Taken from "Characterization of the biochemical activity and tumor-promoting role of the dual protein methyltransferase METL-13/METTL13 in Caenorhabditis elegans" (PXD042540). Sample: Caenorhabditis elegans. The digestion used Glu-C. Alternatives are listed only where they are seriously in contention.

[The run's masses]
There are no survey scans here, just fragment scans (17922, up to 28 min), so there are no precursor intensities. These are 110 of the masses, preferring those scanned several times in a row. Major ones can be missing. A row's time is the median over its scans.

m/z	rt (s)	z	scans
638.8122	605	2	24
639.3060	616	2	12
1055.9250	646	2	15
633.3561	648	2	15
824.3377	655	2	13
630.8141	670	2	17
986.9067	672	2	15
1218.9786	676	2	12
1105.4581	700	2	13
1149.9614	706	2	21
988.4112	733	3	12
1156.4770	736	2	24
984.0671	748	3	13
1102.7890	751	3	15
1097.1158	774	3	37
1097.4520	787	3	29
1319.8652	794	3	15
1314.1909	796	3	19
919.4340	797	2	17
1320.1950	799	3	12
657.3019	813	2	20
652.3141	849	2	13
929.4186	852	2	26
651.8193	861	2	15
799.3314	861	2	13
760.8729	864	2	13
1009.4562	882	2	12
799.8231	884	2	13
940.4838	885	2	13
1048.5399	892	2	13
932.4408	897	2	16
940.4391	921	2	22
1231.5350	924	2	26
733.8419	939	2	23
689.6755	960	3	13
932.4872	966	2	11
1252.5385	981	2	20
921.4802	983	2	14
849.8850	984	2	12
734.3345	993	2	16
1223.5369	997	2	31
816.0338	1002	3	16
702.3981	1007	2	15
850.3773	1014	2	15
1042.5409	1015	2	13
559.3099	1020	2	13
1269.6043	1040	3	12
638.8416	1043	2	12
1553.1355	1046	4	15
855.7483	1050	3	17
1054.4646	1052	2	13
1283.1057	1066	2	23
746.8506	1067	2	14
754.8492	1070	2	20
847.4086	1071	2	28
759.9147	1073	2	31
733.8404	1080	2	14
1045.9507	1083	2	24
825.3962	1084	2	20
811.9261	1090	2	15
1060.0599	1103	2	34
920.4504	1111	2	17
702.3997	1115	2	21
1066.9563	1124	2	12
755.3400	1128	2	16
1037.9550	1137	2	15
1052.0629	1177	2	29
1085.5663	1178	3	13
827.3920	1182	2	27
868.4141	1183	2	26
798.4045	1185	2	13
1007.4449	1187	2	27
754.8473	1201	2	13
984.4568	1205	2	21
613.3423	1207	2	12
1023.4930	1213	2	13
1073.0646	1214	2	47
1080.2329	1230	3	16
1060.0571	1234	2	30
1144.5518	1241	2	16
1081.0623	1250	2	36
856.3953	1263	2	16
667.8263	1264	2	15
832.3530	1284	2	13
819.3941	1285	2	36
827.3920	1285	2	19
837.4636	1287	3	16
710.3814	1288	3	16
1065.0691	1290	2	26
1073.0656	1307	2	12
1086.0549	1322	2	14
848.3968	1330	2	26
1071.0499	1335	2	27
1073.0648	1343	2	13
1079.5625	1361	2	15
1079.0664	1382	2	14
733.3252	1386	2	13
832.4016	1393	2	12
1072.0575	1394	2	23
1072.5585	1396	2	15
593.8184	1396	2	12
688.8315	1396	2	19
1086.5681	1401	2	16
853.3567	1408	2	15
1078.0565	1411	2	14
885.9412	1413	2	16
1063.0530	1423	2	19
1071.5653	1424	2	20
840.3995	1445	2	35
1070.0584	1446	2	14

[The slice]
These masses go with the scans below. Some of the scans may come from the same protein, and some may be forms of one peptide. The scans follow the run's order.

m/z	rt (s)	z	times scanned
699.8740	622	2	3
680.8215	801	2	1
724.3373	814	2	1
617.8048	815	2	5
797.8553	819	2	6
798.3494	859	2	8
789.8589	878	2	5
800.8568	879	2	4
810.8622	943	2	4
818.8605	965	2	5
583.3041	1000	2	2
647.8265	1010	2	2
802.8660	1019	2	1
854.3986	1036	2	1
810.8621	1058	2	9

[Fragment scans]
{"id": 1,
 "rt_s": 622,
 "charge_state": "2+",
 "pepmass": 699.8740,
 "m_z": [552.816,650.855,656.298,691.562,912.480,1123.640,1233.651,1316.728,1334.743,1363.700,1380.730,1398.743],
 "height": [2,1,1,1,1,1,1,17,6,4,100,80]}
Match: [Acetyl]-LM[Oxidation]ALKKNHKEE - 0.35
Protein: Keratin, type I cytoskeletal 9 (KRT9, P35527, Homo sapiens) (or a close relative), a common contaminant, if the peptide is right
Marked peaks:
| m/z | ion |
|---|---|
| 1398.743 | prec |
| 552.816 | b9-H2O(2+) |
| 656.298 | y5 |
| 912.480 | y7 |

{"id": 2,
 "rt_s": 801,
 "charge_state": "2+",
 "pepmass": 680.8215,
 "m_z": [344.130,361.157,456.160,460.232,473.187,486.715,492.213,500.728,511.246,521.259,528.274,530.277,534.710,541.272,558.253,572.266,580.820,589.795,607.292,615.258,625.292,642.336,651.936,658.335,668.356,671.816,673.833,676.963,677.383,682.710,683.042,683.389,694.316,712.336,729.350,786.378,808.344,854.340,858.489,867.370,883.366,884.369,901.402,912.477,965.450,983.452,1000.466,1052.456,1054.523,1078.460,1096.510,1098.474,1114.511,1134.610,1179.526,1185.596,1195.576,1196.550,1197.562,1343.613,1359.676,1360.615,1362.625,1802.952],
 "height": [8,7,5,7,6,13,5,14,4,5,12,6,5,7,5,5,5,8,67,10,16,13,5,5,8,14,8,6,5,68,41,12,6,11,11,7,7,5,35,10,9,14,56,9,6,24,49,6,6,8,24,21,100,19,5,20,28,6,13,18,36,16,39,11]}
Match: QLTGQNSGDVNVE - 0.99
Protein: Keratin, type I cytoskeletal 9 (KRT9, P35527, Homo sapiens) (or a close relative), a common contaminant
Marked peaks:
| m/z | ion |
|---|---|
| 1114.511 | b11 |
| 901.402 | b9 |
| 1000.466 | b10 |
| 1195.576 | b12-H2O |
| 1096.510 | b11-H2O |
| 983.452 | b10-NH3 |
| 625.292 | b6-NH3 |
| 671.816 | prec-H2O(2+) |
| 884.369 | b9-NH3 |
| 528.274 | b5 |
| 729.350 | b7 |
| 712.336 | b7-NH3 |
| 615.258 | y6-NH3 |
| 786.378 | b8 |
| 460.232 | y4 |
| 1196.550 | b12-NH3 |
| 511.246 | b5-NH3 |

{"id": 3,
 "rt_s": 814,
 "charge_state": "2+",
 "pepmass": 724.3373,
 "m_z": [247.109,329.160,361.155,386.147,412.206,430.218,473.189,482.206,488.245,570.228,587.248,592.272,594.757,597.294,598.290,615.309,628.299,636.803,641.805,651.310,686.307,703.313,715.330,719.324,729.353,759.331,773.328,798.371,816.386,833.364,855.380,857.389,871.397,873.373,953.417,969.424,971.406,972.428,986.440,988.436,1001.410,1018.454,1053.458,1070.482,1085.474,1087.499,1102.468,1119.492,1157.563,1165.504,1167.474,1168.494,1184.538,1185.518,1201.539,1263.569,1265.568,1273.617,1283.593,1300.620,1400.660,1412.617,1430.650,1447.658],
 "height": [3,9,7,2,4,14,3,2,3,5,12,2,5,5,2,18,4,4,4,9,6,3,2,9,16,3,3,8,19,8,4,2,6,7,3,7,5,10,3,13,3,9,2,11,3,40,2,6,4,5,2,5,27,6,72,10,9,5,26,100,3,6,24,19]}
Compared with scan 2, the neutral mass is about 87.03 Da heavier. Moved by the same mass: scan 2's b5 to 615.309 (b6 here), b7 to 816.386 (b8 here), b9 to 988.436 (b10 here), b10 to 1087.499 (b11 here), b11 to 1201.539 (b12 here).
Match: SQLTGQNSGDVNVE - 0.99
Protein: Keratin, type I cytoskeletal 9 (KRT9, P35527, Homo sapiens) (or a close relative), a common contaminant
Marked peaks:
| m/z | ion |
|---|---|
| 1300.620 | b13 |
| 1201.539 | b12 |
| 1087.499 | b11 |
| 1283.593 | b13-NH3 |
| 816.386 | b8 |
| 1447.658 | prec |
| 615.309 | b6 |
| 729.353 | b7 |
| 988.436 | b10 |
| 1070.482 | b11-NH3 |
| 1018.454 | y10 |
| 719.324 | y7 |
| 798.371 | b8-H2O |
| 833.364 | y8 |
| 1119.492 | y11 |
| 971.406 | b10-NH3 |
| 597.294 | b6-H2O |
| 1001.410 | y10-NH3 |
| 598.290 | b6-NH3 |
| 715.330 | prec-H2O(2+) |
| 1102.468 | y11-NH3 |

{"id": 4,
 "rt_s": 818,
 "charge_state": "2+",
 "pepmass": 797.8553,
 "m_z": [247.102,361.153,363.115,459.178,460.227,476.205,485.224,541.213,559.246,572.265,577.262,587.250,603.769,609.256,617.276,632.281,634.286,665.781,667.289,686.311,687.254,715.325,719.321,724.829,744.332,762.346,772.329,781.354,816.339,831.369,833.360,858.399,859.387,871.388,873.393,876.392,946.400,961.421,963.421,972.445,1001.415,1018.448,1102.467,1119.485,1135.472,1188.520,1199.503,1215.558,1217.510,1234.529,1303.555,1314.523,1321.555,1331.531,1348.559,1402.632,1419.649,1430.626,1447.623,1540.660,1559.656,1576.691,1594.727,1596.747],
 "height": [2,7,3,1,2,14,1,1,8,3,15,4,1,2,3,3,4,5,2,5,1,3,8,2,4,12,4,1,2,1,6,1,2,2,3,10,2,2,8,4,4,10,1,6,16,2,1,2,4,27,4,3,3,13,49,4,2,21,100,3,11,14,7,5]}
Relative to scan 3, the neutral mass is about 147.04 Da heavier. The peaks in common include that scan's y7, y8, y10 and y11. Moved by the same mass: scan 3's b6 to 762.346 (b7 here), b7 to 876.392 (b8 here), b8 to 963.421 (b9 here), b10 to 1135.472 (b11 here), b11 to 1234.529 (b12 here).
Match: M[Oxidation]SQLTGQNSGDVNVE - 0.99
Protein: Keratin, type I cytoskeletal 9 (KRT9, P35527, Homo sapiens) (or a close relative), a common contaminant
Marked peaks:
| m/z | ion |
|---|---|
| 1447.623 | b14 |
| 1348.559 | b13 |
| 1234.529 | b12 |
| 1430.626 | b14-NH3 |
| 1135.472 | b11 |
| 577.262 | b5 |
| 1331.531 | b13-NH3 |
| 762.346 | b7 |
| 1018.448 | y10 |
| 876.392 | b8 |
| 559.246 | b5-H2O |
| 719.321 | y7 |
| 963.421 | b9 |
| 833.360 | y8 |
| 1119.485 | y11 |
| 1001.415 | y10-NH3 |
| 634.286 | b6 |
| 1217.510 | b12-NH3 |
| 744.332 | b7-H2O |
| 632.281 | y6 |
| 961.421 | y9 |
| 946.400 | b9-NH3 |
| 816.339 | y8-NH3 |
| 1215.558 | y12-NH3 |
| 1419.649 | a14 |
| 1102.467 | y11-NH3 |

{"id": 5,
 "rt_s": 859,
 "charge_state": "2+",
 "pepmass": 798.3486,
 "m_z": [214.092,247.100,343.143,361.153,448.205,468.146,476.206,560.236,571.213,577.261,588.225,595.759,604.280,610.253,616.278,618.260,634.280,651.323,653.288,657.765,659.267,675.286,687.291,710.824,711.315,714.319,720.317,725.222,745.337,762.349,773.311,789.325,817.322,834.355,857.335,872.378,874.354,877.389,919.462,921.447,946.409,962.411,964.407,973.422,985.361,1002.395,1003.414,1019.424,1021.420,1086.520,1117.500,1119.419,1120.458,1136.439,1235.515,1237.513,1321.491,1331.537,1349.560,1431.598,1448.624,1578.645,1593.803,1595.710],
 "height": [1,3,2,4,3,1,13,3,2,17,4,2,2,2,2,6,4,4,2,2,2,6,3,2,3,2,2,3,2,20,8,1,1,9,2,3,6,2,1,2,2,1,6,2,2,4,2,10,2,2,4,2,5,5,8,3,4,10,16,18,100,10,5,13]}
Relative to scan 4, this peptide measures about 0.99 Da heavier. The peaks in common include scan 4's b5, b6 and b7. Moved by the same mass: that scan's b8 to 877.389, b9 to 964.407, b11 to 1136.439, b12 to 1235.515, b13 to 1349.560.
Match: M[Oxidation]SQLTGQN[Deamidated]SGDVNVE - 0.95
Protein: Keratin, type I cytoskeletal 9 (KRT9, P35527, Homo sapiens) (or a close relative), a common contaminant
Marked peaks:
| m/z | ion |
|---|---|
| 1448.624 | b14 |
| 762.349 | b7 |
| 1431.598 | b14-NH3 |
| 577.261 | b5 |
| 1349.560 | b13 |
| 1019.424 | y10 |
| 1331.537 | b13-H2O |
| 834.355 | y8 |
| 1235.515 | b12 |
| 964.407 | b9 |
| 1136.439 | b11 |
| 1120.458 | y11 |
| 1002.395 | y10-NH3 |
| 634.280 | b6 |
| 560.236 | b5-NH3 |
| 616.278 | b6-H2O |
| 877.389 | b8 |
| 946.409 | b9-H2O |
| 1021.420 | b10 |
| 1003.414 | b10-H2O |
| 1119.419 | b11-NH3 |
| 962.411 | y9 |
| 817.322 | y8-NH3 |

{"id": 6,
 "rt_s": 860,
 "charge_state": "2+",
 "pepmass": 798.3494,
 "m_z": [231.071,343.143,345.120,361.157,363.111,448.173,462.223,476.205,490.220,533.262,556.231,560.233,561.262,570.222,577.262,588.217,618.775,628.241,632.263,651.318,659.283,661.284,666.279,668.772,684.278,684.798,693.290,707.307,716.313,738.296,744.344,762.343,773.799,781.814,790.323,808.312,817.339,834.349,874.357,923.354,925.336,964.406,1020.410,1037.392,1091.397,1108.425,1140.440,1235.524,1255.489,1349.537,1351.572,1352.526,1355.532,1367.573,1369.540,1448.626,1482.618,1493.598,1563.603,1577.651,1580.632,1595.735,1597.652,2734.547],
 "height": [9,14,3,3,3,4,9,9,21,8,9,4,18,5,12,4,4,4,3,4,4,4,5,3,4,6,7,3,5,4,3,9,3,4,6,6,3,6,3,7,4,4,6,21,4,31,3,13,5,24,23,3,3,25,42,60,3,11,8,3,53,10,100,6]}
Same precursor as scan 5 and at about the same time. The peaks in common include scan 5's b5, b7, b9, b12, b13, b14 and y8.
Match: M[Oxidation]SQLTGQN[Deamidated]SGDVNVE - 0.75
Protein: Keratin, type I cytoskeletal 9 (KRT9, P35527, Homo sapiens) (or a close relative), a common contaminant, if the peptide is right
Marked peaks:
| m/z | ion |
|---|---|
| 1448.626 | b14 |
| 1349.537 | b13 |
| 1235.524 | b12 |
| 577.262 | b5 |
| 762.343 | b7 |
| 834.349 | y8 |
| 560.233 | b5-NH3 |
| 964.406 | b9 |
| 744.344 | b7-H2O |
| 345.120 | b3-H2O |

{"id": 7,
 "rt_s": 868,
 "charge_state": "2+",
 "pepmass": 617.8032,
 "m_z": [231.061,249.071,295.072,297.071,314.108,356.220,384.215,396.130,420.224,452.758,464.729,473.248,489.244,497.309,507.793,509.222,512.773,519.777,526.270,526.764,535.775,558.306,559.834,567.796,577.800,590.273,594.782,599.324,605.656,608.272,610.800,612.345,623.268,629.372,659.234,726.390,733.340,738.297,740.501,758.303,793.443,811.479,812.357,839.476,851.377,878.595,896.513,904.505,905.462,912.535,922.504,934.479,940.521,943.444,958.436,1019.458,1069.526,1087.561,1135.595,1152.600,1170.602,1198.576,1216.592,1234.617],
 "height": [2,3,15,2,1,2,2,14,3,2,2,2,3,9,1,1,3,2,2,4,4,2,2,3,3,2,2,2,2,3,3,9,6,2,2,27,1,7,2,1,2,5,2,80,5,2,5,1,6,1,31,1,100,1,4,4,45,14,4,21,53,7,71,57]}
Match: RQVLDNLTM[Oxidation]E - 0.99
Protein: Keratin, type I cytoskeletal 9 (KRT9, P35527, Homo sapiens) (or a close relative), a common contaminant
Marked peaks:
| m/z | ion |
|---|---|
| 940.521 | b8 |
| 839.476 | b7 |
| 1234.617 | prec |
| 1069.526 | b9-H2O |
| 922.504 | b8-H2O |
| 726.390 | b6 |
| 1087.561 | b9 |
| 612.345 | b5 |
| 738.297 | y6 |
| 623.268 | y5 |
| 811.479 | a7 |
| 851.377 | y7 |
| 535.775 | b9-NH3(2+) |
| 509.222 | y4 |

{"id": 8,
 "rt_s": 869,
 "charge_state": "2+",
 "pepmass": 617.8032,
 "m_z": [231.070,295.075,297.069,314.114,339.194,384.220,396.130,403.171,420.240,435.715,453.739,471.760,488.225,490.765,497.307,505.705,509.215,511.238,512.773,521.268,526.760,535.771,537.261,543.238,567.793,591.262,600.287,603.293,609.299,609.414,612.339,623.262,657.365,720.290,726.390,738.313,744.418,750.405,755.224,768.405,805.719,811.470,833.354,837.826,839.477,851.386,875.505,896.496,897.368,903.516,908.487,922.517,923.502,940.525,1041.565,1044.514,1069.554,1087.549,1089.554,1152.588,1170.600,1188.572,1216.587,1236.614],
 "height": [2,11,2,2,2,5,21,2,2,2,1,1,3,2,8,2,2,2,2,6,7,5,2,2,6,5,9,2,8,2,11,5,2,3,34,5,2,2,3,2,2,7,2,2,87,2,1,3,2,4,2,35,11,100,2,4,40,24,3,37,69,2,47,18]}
Same precursor as scan 7 and at about the same time. Shared peaks include that scan's b5, b6, b7, b8, b9, y5 and y7.
Match: RQVLDNLTM[Oxidation]E - 0.99
Protein: Keratin, type I cytoskeletal 9 (KRT9, P35527, Homo sapiens) (or a close relative), a common contaminant
Marked peaks:
| m/z | ion |
|---|---|
| 940.525 | b8 |
| 839.477 | b7 |
| 1069.554 | b9-H2O |
| 922.517 | b8-H2O |
| 726.390 | b6 |
| 1087.549 | b9 |
| 923.502 | b8-NH3 |
| 612.339 | b5 |
| 609.299 | prec-NH3(2+) |
| 623.262 | y5 |
| 535.771 | b9-NH3(2+) |
| 720.290 | y6-H2O |
| 851.386 | y7 |
| 420.240 | b7(2+) |

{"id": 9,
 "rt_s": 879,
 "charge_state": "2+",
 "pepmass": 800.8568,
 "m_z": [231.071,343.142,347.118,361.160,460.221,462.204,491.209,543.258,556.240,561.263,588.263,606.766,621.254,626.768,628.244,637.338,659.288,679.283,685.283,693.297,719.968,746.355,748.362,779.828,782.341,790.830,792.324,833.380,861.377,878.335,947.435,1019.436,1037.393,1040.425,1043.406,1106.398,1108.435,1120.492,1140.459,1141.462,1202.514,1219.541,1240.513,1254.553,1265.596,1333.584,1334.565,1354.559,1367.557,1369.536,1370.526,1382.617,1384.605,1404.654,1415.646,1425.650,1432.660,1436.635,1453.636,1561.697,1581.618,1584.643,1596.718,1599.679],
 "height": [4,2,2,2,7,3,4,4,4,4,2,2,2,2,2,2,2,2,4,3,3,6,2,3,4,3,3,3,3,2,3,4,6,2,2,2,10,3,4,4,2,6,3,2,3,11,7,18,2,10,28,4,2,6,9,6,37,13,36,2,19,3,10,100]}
Against scan 4, this peptide measures about 6.00 Da heavier. Shifted by that mass: scan 4's b11 to 1141.462, b12 to 1240.513, b13 to 1354.559, b14 to 1453.636.
Match: MSQLTGQNSGDVNVE with a sodium ion in place of a proton (+21.982 Da) (unlocalised) - 0.90
Protein: Keratin, type I cytoskeletal 9 (KRT9, P35527, Homo sapiens) (or a close relative), a common contaminant
Marked peaks:
| m/z | ion |
|---|---|
| 1453.636 | b14 |
| 1354.559 | b13 |
| 1436.635 | b14-NH3 |
| 460.221 | b4 |
| 746.355 | b7 |
| 543.258 | b5-H2O |
| 1141.462 | b11 |
| 1382.617 | y13 |
| 561.263 | b5 |
| 947.435 | b9 |
| 1240.513 | b12 |
| 792.324 | prec-NH3(2+) |
| 1254.553 | y12 |
| 1040.425 | y10 |

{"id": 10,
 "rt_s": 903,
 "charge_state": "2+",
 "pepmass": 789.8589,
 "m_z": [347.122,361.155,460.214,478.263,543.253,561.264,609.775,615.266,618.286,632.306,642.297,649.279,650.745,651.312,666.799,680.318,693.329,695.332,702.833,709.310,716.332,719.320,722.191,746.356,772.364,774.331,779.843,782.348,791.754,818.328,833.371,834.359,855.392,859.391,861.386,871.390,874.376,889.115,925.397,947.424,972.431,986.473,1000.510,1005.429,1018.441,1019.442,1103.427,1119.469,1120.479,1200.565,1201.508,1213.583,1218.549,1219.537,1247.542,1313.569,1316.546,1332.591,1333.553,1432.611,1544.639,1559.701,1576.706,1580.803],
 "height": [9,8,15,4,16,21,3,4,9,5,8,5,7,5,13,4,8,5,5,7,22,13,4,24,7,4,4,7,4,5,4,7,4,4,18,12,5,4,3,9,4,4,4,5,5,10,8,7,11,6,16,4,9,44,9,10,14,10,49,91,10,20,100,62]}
Compared with scan 4, the neutral mass is about 15.99 Da lighter. Shared peaks include scan 4's y7, y8 and y10. Moved by the same mass: scan 4's b5 to 561.264, b6 to 618.286, b7 to 746.356, b9 to 947.424, b11 to 1119.469.
Match: MSQLTGQNSGDVNVE - 0.99
Protein: Keratin, type I cytoskeletal 9 (KRT9, P35527, Homo sapiens) (or a close relative), a common contaminant
Marked peaks:
| m/z | ion |
|---|---|
| 746.356 | b7 |
| 561.264 | b5 |
| 1201.508 | b12-NH3 |
| 543.253 | b5-H2O |
| 460.214 | b4 |
| 719.320 | y7 |
| 1332.591 | b13 |
| 1218.549 | b12 |
| 947.424 | b9 |
| 618.286 | b6 |
| 1119.469 | b11 |
| 1018.441 | y10 |
| 615.266 | y6-NH3 |
| 833.371 | y8 |

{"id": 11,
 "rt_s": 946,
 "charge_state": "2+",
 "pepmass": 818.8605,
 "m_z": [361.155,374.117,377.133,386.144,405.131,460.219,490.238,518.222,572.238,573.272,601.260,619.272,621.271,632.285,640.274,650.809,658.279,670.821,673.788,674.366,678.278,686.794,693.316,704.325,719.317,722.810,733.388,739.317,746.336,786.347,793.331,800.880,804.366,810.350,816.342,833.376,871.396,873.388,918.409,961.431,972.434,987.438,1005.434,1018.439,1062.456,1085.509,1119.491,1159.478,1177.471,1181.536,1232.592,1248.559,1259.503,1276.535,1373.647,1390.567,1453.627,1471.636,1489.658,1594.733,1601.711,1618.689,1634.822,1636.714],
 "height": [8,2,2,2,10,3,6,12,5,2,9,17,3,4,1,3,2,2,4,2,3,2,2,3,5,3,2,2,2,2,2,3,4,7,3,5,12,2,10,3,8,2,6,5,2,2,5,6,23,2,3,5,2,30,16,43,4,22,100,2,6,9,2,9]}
Relative to scan 4, the neutral mass is about 42.01 Da heavier. The peaks in common include scan 4's y6, y7, y8, y9, y10 and y11. Shifted by that mass: scan 4's b5 to 619.272, b7 to 804.366, b8 to 918.409, b9 to 1005.434, b11 to 1177.471.
Match: [Acetyl]-M[Oxidation]SQLTGQNSGDVNVE - 0.60
Protein: Keratin, type I cytoskeletal 9 (KRT9, P35527, Homo sapiens) (or a close relative), a common contaminant, if the peptide is right
Marked peaks:
| m/z | ion |
|---|---|
| 1489.658 | b14 |
| 1390.567 | b13 |
| 1276.535 | b12 |
| 1177.471 | b11 |
| 1471.636 | b14-H2O |
| 619.272 | b5 |
| 518.222 | b4 |
| 918.409 | b8 |
| 1636.714 | prec |
| 601.260 | b5-H2O |
| 810.350 | prec-NH3(2+) |
| 1005.434 | b9 |
| 1159.478 | b11-H2O |
| 1018.439 | y10 |
| 1119.491 | y11 |
| 1248.559 | a12 |
| 719.317 | y7 |
| 833.376 | y8 |
| 632.285 | y6 |
| 804.366 | b7 |
| 1232.592 | y12 |
| 816.342 | y8-NH3 |
| 961.431 | y9 |
| 658.279 | b6-H2O |
| 786.347 | b7-H2O |
| 1062.456 | b10 |
| 987.438 | b9-H2O |
| 1259.503 | b12-NH3 |

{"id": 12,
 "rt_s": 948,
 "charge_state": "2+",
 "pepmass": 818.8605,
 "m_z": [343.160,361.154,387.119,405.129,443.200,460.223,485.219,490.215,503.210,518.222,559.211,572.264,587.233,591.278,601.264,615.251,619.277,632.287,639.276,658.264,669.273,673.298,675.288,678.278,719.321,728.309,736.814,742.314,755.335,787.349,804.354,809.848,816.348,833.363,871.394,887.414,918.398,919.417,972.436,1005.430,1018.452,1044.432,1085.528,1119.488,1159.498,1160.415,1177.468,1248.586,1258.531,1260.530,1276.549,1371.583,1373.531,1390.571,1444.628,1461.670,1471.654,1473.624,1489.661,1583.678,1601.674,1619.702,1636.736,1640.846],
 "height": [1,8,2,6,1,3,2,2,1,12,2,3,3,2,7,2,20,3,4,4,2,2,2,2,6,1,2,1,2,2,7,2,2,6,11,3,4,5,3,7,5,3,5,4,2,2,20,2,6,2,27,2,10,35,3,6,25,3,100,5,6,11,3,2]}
Against scan 4, the neutral mass is about 42.01 Da heavier. The peaks in common include that scan's y6, y7, y8, y10 and y11. Moved by the same mass: scan 4's b5 to 619.277, b7 to 804.354, b8 to 918.398, b9 to 1005.430, b11 to 1177.468.
Match: [Acetyl]-M[Oxidation]SQLTGQNSGDVNVE - 0.75
Protein: Keratin, type I cytoskeletal 9 (KRT9, P35527, Homo sapiens) (or a close relative), a common contaminant, if the peptide is right
Marked peaks:
| m/z | ion |
|---|---|
| 1489.661 | b14 |
| 1390.571 | b13 |
| 1276.549 | b12 |
| 1471.654 | b14-H2O |
| 619.277 | b5 |
| 1177.468 | b11 |
| 518.222 | b4 |
| 804.354 | b7 |
| 601.264 | b5-H2O |
| 1005.430 | b9 |
| 719.321 | y7 |
| 833.363 | y8 |
| 1258.531 | b12-H2O |
| 1461.670 | a14 |
| 1018.452 | y10 |
| 1119.488 | y11 |
| 918.398 | b8 |
| 632.287 | y6 |
| 1044.432 | b10-H2O |
| 809.848 | prec-H2O(2+) |
| 591.278 | a5 |
| 343.160 | y3-H2O |

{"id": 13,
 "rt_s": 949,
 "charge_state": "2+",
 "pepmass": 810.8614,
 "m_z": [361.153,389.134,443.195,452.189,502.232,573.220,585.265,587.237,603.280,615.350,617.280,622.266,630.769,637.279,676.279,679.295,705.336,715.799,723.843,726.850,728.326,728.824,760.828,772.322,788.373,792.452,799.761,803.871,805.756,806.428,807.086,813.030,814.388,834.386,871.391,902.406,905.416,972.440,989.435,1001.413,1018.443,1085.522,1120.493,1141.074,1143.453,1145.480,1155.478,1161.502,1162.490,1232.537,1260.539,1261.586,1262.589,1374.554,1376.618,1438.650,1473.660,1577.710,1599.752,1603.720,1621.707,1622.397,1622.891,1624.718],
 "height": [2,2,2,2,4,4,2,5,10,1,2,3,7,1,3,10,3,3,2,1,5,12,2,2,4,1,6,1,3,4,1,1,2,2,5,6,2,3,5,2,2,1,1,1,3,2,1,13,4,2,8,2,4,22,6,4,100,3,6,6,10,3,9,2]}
Relative to scan 10, the neutral mass is about 42.01 Da heavier. Recurring here: that scan's y10. Moved by the same mass: that scan's b4 to 502.232, b5 to 603.280, b9 to 989.435, b12 to 1260.539.
Match: [Acetyl]-MSQLTGQNSGDVNVE - 0.80
Protein: Keratin, type I cytoskeletal 9 (KRT9, P35527, Homo sapiens) (or a close relative), a common contaminant, if the peptide is right
Marked peaks:
| m/z | ion |
|---|---|
| 1473.660 | b14 |
| 603.280 | b5 |
| 1260.539 | b12 |
| 902.406 | b8 |
| 989.435 | b9 |
| 502.232 | b4 |
| 361.153 | a3 |
| 585.265 | b5-H2O |
| 1001.413 | y10-NH3 |
| 1018.443 | y10 |

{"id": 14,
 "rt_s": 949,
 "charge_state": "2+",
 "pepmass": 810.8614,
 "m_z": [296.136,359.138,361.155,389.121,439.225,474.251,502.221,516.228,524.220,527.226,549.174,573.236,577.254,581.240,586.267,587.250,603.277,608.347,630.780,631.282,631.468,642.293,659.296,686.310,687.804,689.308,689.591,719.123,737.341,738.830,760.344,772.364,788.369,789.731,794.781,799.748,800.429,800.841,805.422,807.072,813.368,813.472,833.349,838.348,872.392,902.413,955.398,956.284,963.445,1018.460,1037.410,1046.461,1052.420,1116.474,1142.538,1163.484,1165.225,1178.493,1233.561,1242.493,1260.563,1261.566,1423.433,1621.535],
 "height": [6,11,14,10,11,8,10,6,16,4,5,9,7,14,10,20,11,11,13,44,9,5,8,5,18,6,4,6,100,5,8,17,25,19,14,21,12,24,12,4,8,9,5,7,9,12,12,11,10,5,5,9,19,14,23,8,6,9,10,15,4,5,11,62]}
Match: no peptide assigned

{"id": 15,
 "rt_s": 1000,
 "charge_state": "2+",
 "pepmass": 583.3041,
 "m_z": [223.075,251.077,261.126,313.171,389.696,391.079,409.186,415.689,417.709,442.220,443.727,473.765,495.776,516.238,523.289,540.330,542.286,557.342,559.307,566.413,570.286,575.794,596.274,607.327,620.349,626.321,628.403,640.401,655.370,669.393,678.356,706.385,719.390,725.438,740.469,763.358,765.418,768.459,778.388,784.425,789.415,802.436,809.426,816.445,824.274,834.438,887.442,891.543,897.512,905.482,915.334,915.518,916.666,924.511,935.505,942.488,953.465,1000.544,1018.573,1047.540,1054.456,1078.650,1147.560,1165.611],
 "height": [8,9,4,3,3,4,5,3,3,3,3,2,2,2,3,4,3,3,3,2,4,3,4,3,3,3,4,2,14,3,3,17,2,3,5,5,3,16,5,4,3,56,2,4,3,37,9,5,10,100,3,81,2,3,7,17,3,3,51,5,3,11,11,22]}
Match: SYLDKVQALE - 0.99
Protein: Keratin, type I cytoskeletal 9 (KRT9, P35527, Homo sapiens) (or a close relative), a common contaminant
Marked peaks:
| m/z | ion |
|---|---|
| 905.482 | b8 |
| 915.518 | y8 |
| 802.436 | y7 |
| 1018.573 | b9 |
| 834.438 | b7 |
| 1165.611 | prec |
| 706.385 | b6 |
| 897.512 | y8-H2O |
| 816.445 | b7-H2O |
| 784.425 | y7-H2O |
| 669.393 | y6-H2O |
| 1000.544 | b9-H2O |
| 559.307 | y5 |
| 542.286 | y5-NH3 |

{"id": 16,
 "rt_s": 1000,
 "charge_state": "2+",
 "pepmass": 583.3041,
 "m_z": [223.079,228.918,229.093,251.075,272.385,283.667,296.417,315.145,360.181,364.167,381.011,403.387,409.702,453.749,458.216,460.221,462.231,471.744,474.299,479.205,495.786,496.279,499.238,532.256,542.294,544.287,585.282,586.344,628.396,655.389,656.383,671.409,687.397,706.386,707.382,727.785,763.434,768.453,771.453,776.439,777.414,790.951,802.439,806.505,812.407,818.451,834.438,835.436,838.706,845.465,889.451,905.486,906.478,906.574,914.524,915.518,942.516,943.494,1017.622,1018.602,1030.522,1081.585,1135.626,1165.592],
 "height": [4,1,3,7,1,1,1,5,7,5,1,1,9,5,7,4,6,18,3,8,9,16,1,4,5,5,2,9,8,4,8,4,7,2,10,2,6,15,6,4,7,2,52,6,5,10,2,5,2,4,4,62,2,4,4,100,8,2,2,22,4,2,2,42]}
Same precursor as scan 15 and at about the same time. Recurring here: scan 15's b6, b7, b8, y7 and y8.
Match: SYLDKVQALE - 0.99
Protein: Keratin, type I cytoskeletal 9 (KRT9, P35527, Homo sapiens) (or a close relative), a common contaminant
Marked peaks:
| m/z | ion |
|---|---|
| 915.518 | y8 |
| 905.486 | b8 |
| 802.439 | y7 |
| 479.205 | b4 |
| 687.397 | y6 |
| 834.438 | b7 |
| 706.386 | b6 |

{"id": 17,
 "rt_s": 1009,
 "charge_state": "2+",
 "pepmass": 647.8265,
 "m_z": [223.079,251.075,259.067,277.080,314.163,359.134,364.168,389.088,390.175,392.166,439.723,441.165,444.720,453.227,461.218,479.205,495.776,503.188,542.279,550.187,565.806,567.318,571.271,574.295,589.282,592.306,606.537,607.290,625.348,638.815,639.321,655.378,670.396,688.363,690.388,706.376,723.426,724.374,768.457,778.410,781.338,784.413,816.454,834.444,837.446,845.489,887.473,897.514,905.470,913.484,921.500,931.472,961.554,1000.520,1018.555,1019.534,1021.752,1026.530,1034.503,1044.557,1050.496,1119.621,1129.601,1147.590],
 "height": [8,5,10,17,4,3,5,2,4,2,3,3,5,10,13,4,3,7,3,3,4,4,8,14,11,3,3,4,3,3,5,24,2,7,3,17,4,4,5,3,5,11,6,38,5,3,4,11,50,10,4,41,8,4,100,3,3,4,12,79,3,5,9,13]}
Against scan 15, this peptide measures about 129.04 Da heavier. Shared peaks include that scan's b6, b7, b8 and b9. Shifted by that mass: scan 15's y5 to 688.363 (y6 here), y7 to 931.472 (y8 here), y8 to 1044.557 (y9 here).
Match: SYLDKVQALEE - 0.99
Protein: Keratin, type I cytoskeletal 9 (KRT9, P35527, Homo sapiens) (or a close relative), a common contaminant
Marked peaks:
| m/z | ion |
|---|---|
| 1018.555 | b9 |
| 1044.557 | y9 |
| 905.470 | b8 |
| 931.472 | y8 |
| 834.444 | b7 |
| 706.376 | b6 |
| 574.295 | b10(2+) |
| 461.218 | y4 |
| 1147.590 | b10 |
| 589.282 | y5 |
| 1129.601 | b10-H2O |
| 571.271 | y5-H2O |
| 688.363 | y6 |
| 816.454 | y7 |
| 639.321 | prec-NH3(2+) |
| 444.720 | b8-NH3(2+) |
| 887.473 | b8-H2O |
| 479.205 | b4 |
| 1026.530 | y9-H2O |
| 638.815 | prec-H2O(2+) |

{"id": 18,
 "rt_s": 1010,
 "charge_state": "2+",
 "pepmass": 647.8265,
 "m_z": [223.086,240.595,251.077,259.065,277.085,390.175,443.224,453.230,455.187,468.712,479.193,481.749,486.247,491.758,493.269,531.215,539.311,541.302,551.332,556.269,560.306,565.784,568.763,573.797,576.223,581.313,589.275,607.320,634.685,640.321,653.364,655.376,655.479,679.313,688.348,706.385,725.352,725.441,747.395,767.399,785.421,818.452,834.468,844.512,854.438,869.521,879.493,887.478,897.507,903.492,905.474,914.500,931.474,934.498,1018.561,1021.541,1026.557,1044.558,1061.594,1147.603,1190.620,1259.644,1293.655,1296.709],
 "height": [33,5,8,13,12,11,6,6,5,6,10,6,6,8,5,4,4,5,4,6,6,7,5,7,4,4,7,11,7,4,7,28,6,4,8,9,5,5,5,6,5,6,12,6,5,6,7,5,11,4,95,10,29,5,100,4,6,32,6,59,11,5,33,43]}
Same precursor as scan 17 and at about the same time. Recurring here: scan 17's b6, b8, b9, b10, y5, y6, y8 and y9.
Match: SYLDKVQALEE - 0.99
Protein: Keratin, type I cytoskeletal 9 (KRT9, P35527, Homo sapiens) (or a close relative), a common contaminant
Marked peaks:
| m/z | ion |
|---|---|
| 1018.561 | b9 |
| 905.474 | b8 |
| 1147.603 | b10 |
| 1044.558 | y9 |
| 931.474 | y8 |
| 607.320 | b5 |
| 706.385 | b6 |
| 688.348 | y6 |
| 565.784 | b10-NH3(2+) |
| 589.275 | y5 |
| 1026.557 | y9-H2O |
| 887.478 | b8-H2O |

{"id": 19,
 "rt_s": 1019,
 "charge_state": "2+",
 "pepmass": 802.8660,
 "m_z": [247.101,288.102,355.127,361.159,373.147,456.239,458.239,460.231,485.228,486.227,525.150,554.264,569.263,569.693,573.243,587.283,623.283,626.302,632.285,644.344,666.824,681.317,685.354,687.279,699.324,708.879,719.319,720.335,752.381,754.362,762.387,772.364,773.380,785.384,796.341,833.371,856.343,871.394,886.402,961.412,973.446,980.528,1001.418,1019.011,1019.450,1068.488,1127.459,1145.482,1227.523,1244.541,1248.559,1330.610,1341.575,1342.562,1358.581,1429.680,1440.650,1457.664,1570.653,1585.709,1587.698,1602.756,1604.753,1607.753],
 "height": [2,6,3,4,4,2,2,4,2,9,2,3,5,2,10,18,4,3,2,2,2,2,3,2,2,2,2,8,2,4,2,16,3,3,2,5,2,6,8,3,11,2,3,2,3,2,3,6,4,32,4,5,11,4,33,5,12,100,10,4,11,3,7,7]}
Compared with scan 10, this peptide measures about 26.01 Da heavier. Recurring here: that scan's y7 and y8. Moved by the same mass: scan 10's b4 to 486.227, b5 to 587.283, b7 to 772.364, b9 to 973.446, b11 to 1145.482.
Match: [Delta:H(2)C(2)]-MSQLTGQNSGDVNVE - 0.75
Protein: Keratin, type I cytoskeletal 9 (KRT9, P35527, Homo sapiens) (or a close relative), a common contaminant, if the peptide is right
Marked peaks:
| m/z | ion |
|---|---|
| 1457.664 | b14 |
| 1358.581 | b13 |
| 1244.541 | b12 |
| 587.283 | b5 |
| 772.364 | b7 |
| 1440.650 | b14-NH3 |
| 973.446 | b9 |
| 1341.575 | b13-NH3 |
| 486.227 | b4 |
| 886.402 | b8 |
| 1145.482 | b11 |
| 833.371 | y8 |
| 1429.680 | y14-H2O |
| 569.263 | b5-H2O |
| 373.147 | b3 |
| 1227.523 | b12-NH3 |
| 754.362 | b7-H2O |
| 460.231 | y4 |
| 1001.418 | y10-NH3 |
| 626.302 | b6-H2O |
| 961.412 | y9 |
| 1127.459 | b11-H2O |
| 719.319 | y7 |
| 632.285 | y6 |
| 458.239 | a4 |

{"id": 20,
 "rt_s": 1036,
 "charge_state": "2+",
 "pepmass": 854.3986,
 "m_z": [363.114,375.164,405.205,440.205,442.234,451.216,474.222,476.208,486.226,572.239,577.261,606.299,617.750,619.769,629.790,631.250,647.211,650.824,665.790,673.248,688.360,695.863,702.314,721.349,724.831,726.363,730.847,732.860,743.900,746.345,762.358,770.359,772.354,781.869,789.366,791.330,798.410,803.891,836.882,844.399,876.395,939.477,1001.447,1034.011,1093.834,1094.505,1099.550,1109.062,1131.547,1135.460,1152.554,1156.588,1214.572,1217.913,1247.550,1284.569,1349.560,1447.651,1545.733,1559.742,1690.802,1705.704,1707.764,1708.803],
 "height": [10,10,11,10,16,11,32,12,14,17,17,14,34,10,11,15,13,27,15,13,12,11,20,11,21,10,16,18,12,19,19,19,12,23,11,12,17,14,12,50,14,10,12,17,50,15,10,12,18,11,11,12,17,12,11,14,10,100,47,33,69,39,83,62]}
Against scan 4, this peptide measures about 113.09 Da heavier. Recurring here: that scan's b5, b7, b8, b11 and b14. Shifted by that mass: that scan's y10 to 1131.547 (y11 here).
Match: M[Oxidation]SQLTGQNSGDVNVEI - 0.70
Protein: Keratin, type I cytoskeletal 9 (KRT9, P35527, Homo sapiens) (or a close relative), a common contaminant, if the peptide is right
Marked peaks:
| m/z | ion |
|---|---|
| 1447.651 | b14 |
| 762.358 | b7 |
| 1131.547 | y11 |
| 1214.572 | y12-H2O |
| 577.261 | b5 |
| 876.395 | b8 |
| 476.208 | b4 |
| 688.360 | y6 |
| 1135.460 | b11 |

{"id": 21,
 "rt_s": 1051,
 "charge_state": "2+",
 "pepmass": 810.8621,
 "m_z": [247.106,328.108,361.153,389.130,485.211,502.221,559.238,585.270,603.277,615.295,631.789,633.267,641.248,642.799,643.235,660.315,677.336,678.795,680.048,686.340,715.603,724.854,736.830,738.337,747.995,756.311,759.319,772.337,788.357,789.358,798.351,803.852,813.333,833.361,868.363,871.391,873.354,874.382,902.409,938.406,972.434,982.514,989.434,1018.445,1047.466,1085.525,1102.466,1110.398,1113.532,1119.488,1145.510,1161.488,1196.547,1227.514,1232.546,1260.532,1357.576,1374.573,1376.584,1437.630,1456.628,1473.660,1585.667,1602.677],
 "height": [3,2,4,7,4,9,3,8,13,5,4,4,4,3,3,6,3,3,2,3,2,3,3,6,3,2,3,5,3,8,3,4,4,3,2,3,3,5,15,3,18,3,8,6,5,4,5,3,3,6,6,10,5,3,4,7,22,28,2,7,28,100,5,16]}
Relative to scan 4, the neutral mass is about 26.01 Da heavier. Shared peaks include scan 4's y8, y10 and y11. Moved by the same mass: scan 4's b5 to 603.277, b6 to 660.315, b7 to 788.357, b8 to 902.409, b9 to 989.434.
Match: [Delta:H(2)C(2)]-M[Oxidation]SQLTGQNSGDVNVE - 0.75
Protein: Keratin, type I cytoskeletal 9 (KRT9, P35527, Homo sapiens) (or a close relative), a common contaminant, if the peptide is right
Marked peaks:
| m/z | ion |
|---|---|
| 1473.660 | b14 |
| 1374.573 | b13 |
| 1456.628 | b14-NH3 |
| 1357.576 | b13-NH3 |
| 902.409 | b8 |
| 603.277 | b5 |
| 1161.488 | b11 |
| 989.434 | b9 |
| 585.270 | b5-H2O |
| 1260.532 | b12 |
| 1119.488 | y11 |
| 1018.445 | y10 |
| 660.315 | b6 |
| 1102.466 | y11-NH3 |
| 1196.547 | b12-CH4SO |
| 361.153 | a3 |
| 1232.546 | a12 |
| 485.211 | b4-NH3 |
| 788.357 | b7 |
| 833.361 | y8 |

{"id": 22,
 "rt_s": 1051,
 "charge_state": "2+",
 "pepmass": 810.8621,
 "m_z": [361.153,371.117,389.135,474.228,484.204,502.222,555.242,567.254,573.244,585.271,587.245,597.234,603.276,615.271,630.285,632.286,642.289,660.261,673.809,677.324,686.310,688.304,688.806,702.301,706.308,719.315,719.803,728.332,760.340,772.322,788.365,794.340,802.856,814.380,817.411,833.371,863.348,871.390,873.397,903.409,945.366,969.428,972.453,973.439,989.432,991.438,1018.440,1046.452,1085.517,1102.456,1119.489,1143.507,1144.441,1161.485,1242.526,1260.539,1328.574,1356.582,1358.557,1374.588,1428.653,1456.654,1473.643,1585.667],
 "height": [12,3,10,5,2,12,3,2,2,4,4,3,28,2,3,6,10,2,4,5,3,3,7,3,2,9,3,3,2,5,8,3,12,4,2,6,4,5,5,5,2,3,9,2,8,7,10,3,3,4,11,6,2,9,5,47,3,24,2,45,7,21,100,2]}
Against scan 4, the neutral mass is about 26.01 Da heavier. Recurring here: scan 4's y6, y7, y8, y10 and y11. Shifted by that mass: that scan's b5 to 603.276, b7 to 788.365, b9 to 989.432, b11 to 1161.485, b12 to 1260.539.
Match: [Delta:H(2)C(2)]-M[Oxidation]SQLTGQNSGDVNVE - 0.75
Protein: Keratin, type I cytoskeletal 9 (KRT9, P35527, Homo sapiens) (or a close relative), a common contaminant, if the peptide is right
Marked peaks:
| m/z | ion |
|---|---|
| 1473.643 | b14 |
| 1260.539 | b12 |
| 1374.588 | b13 |
| 603.276 | b5 |
| 1356.582 | b13-H2O |
| 1456.654 | b14-NH3 |
| 361.153 | a3 |
| 1119.489 | y11 |
| 1018.440 | y10 |
| 642.289 | b6-H2O |
| 1161.485 | b11 |
| 719.315 | y7 |
| 788.365 | b7 |
| 989.432 | b9 |
| 833.371 | y8 |
| 632.286 | y6 |
| 1242.526 | b12-H2O |
| 585.271 | b5-H2O |
| 1102.456 | y11-NH3 |
| 702.301 | y7-NH3 |
| 1046.452 | b10 |
| 615.271 | y6-NH3 |
| 1144.441 | b11-NH3 |

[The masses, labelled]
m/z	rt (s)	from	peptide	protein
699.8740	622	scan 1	[Acetyl]-LM[Oxidation]ALKKNHKEE (only a guess)	KRT9 of Homo sapiens (or a close relative), a contaminant, if the peptide is right
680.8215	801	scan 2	QLTGQNSGDVNVE	KRT9 of Homo sapiens (or a close relative), a contaminant
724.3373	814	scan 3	SQLTGQNSGDVNVE	KRT9 of Homo sapiens (or a close relative), a contaminant
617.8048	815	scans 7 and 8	RQVLDNLTM[Oxidation]E	KRT9 of Homo sapiens (or a close relative), a contaminant
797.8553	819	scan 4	M[Oxidation]SQLTGQNSGDVNVE	KRT9 of Homo sapiens (or a close relative), a contaminant
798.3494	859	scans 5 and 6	M[Oxidation]SQLTGQN[Deamidated]SGDVNVE	KRT9 of Homo sapiens (or a close relative), a contaminant
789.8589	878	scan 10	MSQLTGQNSGDVNVE	KRT9 of Homo sapiens (or a close relative), a contaminant
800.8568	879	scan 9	MSQLTGQNSGDVNVE and a sodium ion in place of a proton (+21.982 Da), position not fixed by the fragments	KRT9 of Homo sapiens (or a close relative), a contaminant
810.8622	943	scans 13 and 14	[Acetyl]-MSQLTGQNSGDVNVE (uncertain)	KRT9 of Homo sapiens (or a close relative), a contaminant, if the peptide is right
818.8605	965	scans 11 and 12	[Acetyl]-M[Oxidation]SQLTGQNSGDVNVE (uncertain)	KRT9 of Homo sapiens (or a close relative), a contaminant, if the peptide is right
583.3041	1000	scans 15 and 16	SYLDKVQALE	KRT9 of Homo sapiens (or a close relative), a contaminant
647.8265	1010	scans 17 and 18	SYLDKVQALEE	KRT9 of Homo sapiens (or a close relative), a contaminant
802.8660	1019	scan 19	[Delta:H(2)C(2)]-MSQLTGQNSGDVNVE (uncertain)	KRT9 of Homo sapiens (or a close relative), a contaminant, if the peptide is right
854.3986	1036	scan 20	M[Oxidation]SQLTGQNSGDVNVEI (uncertain)	KRT9 of Homo sapiens (or a close relative), a contaminant, if the peptide is right
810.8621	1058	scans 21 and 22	[Delta:H(2)C(2)]-M[Oxidation]SQLTGQNSGDVNVE (uncertain)	KRT9 of Homo sapiens (or a close relative), a contaminant, if the peptide is right

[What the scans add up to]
- Scans 2, 3, 4, 5, 7, 8, 9, 10, 15, 16, 17 and 18: 6 peptides of Keratin, type I cytoskeletal 9 (KRT9, P35527, Homo sapiens), a common contaminant. These scans cover residues 166-176, 261-270 and 296-310 of its 623 residues. Scans 1, 6, 11, 12, 13, 19, 20, 21 and 22 may belong here too.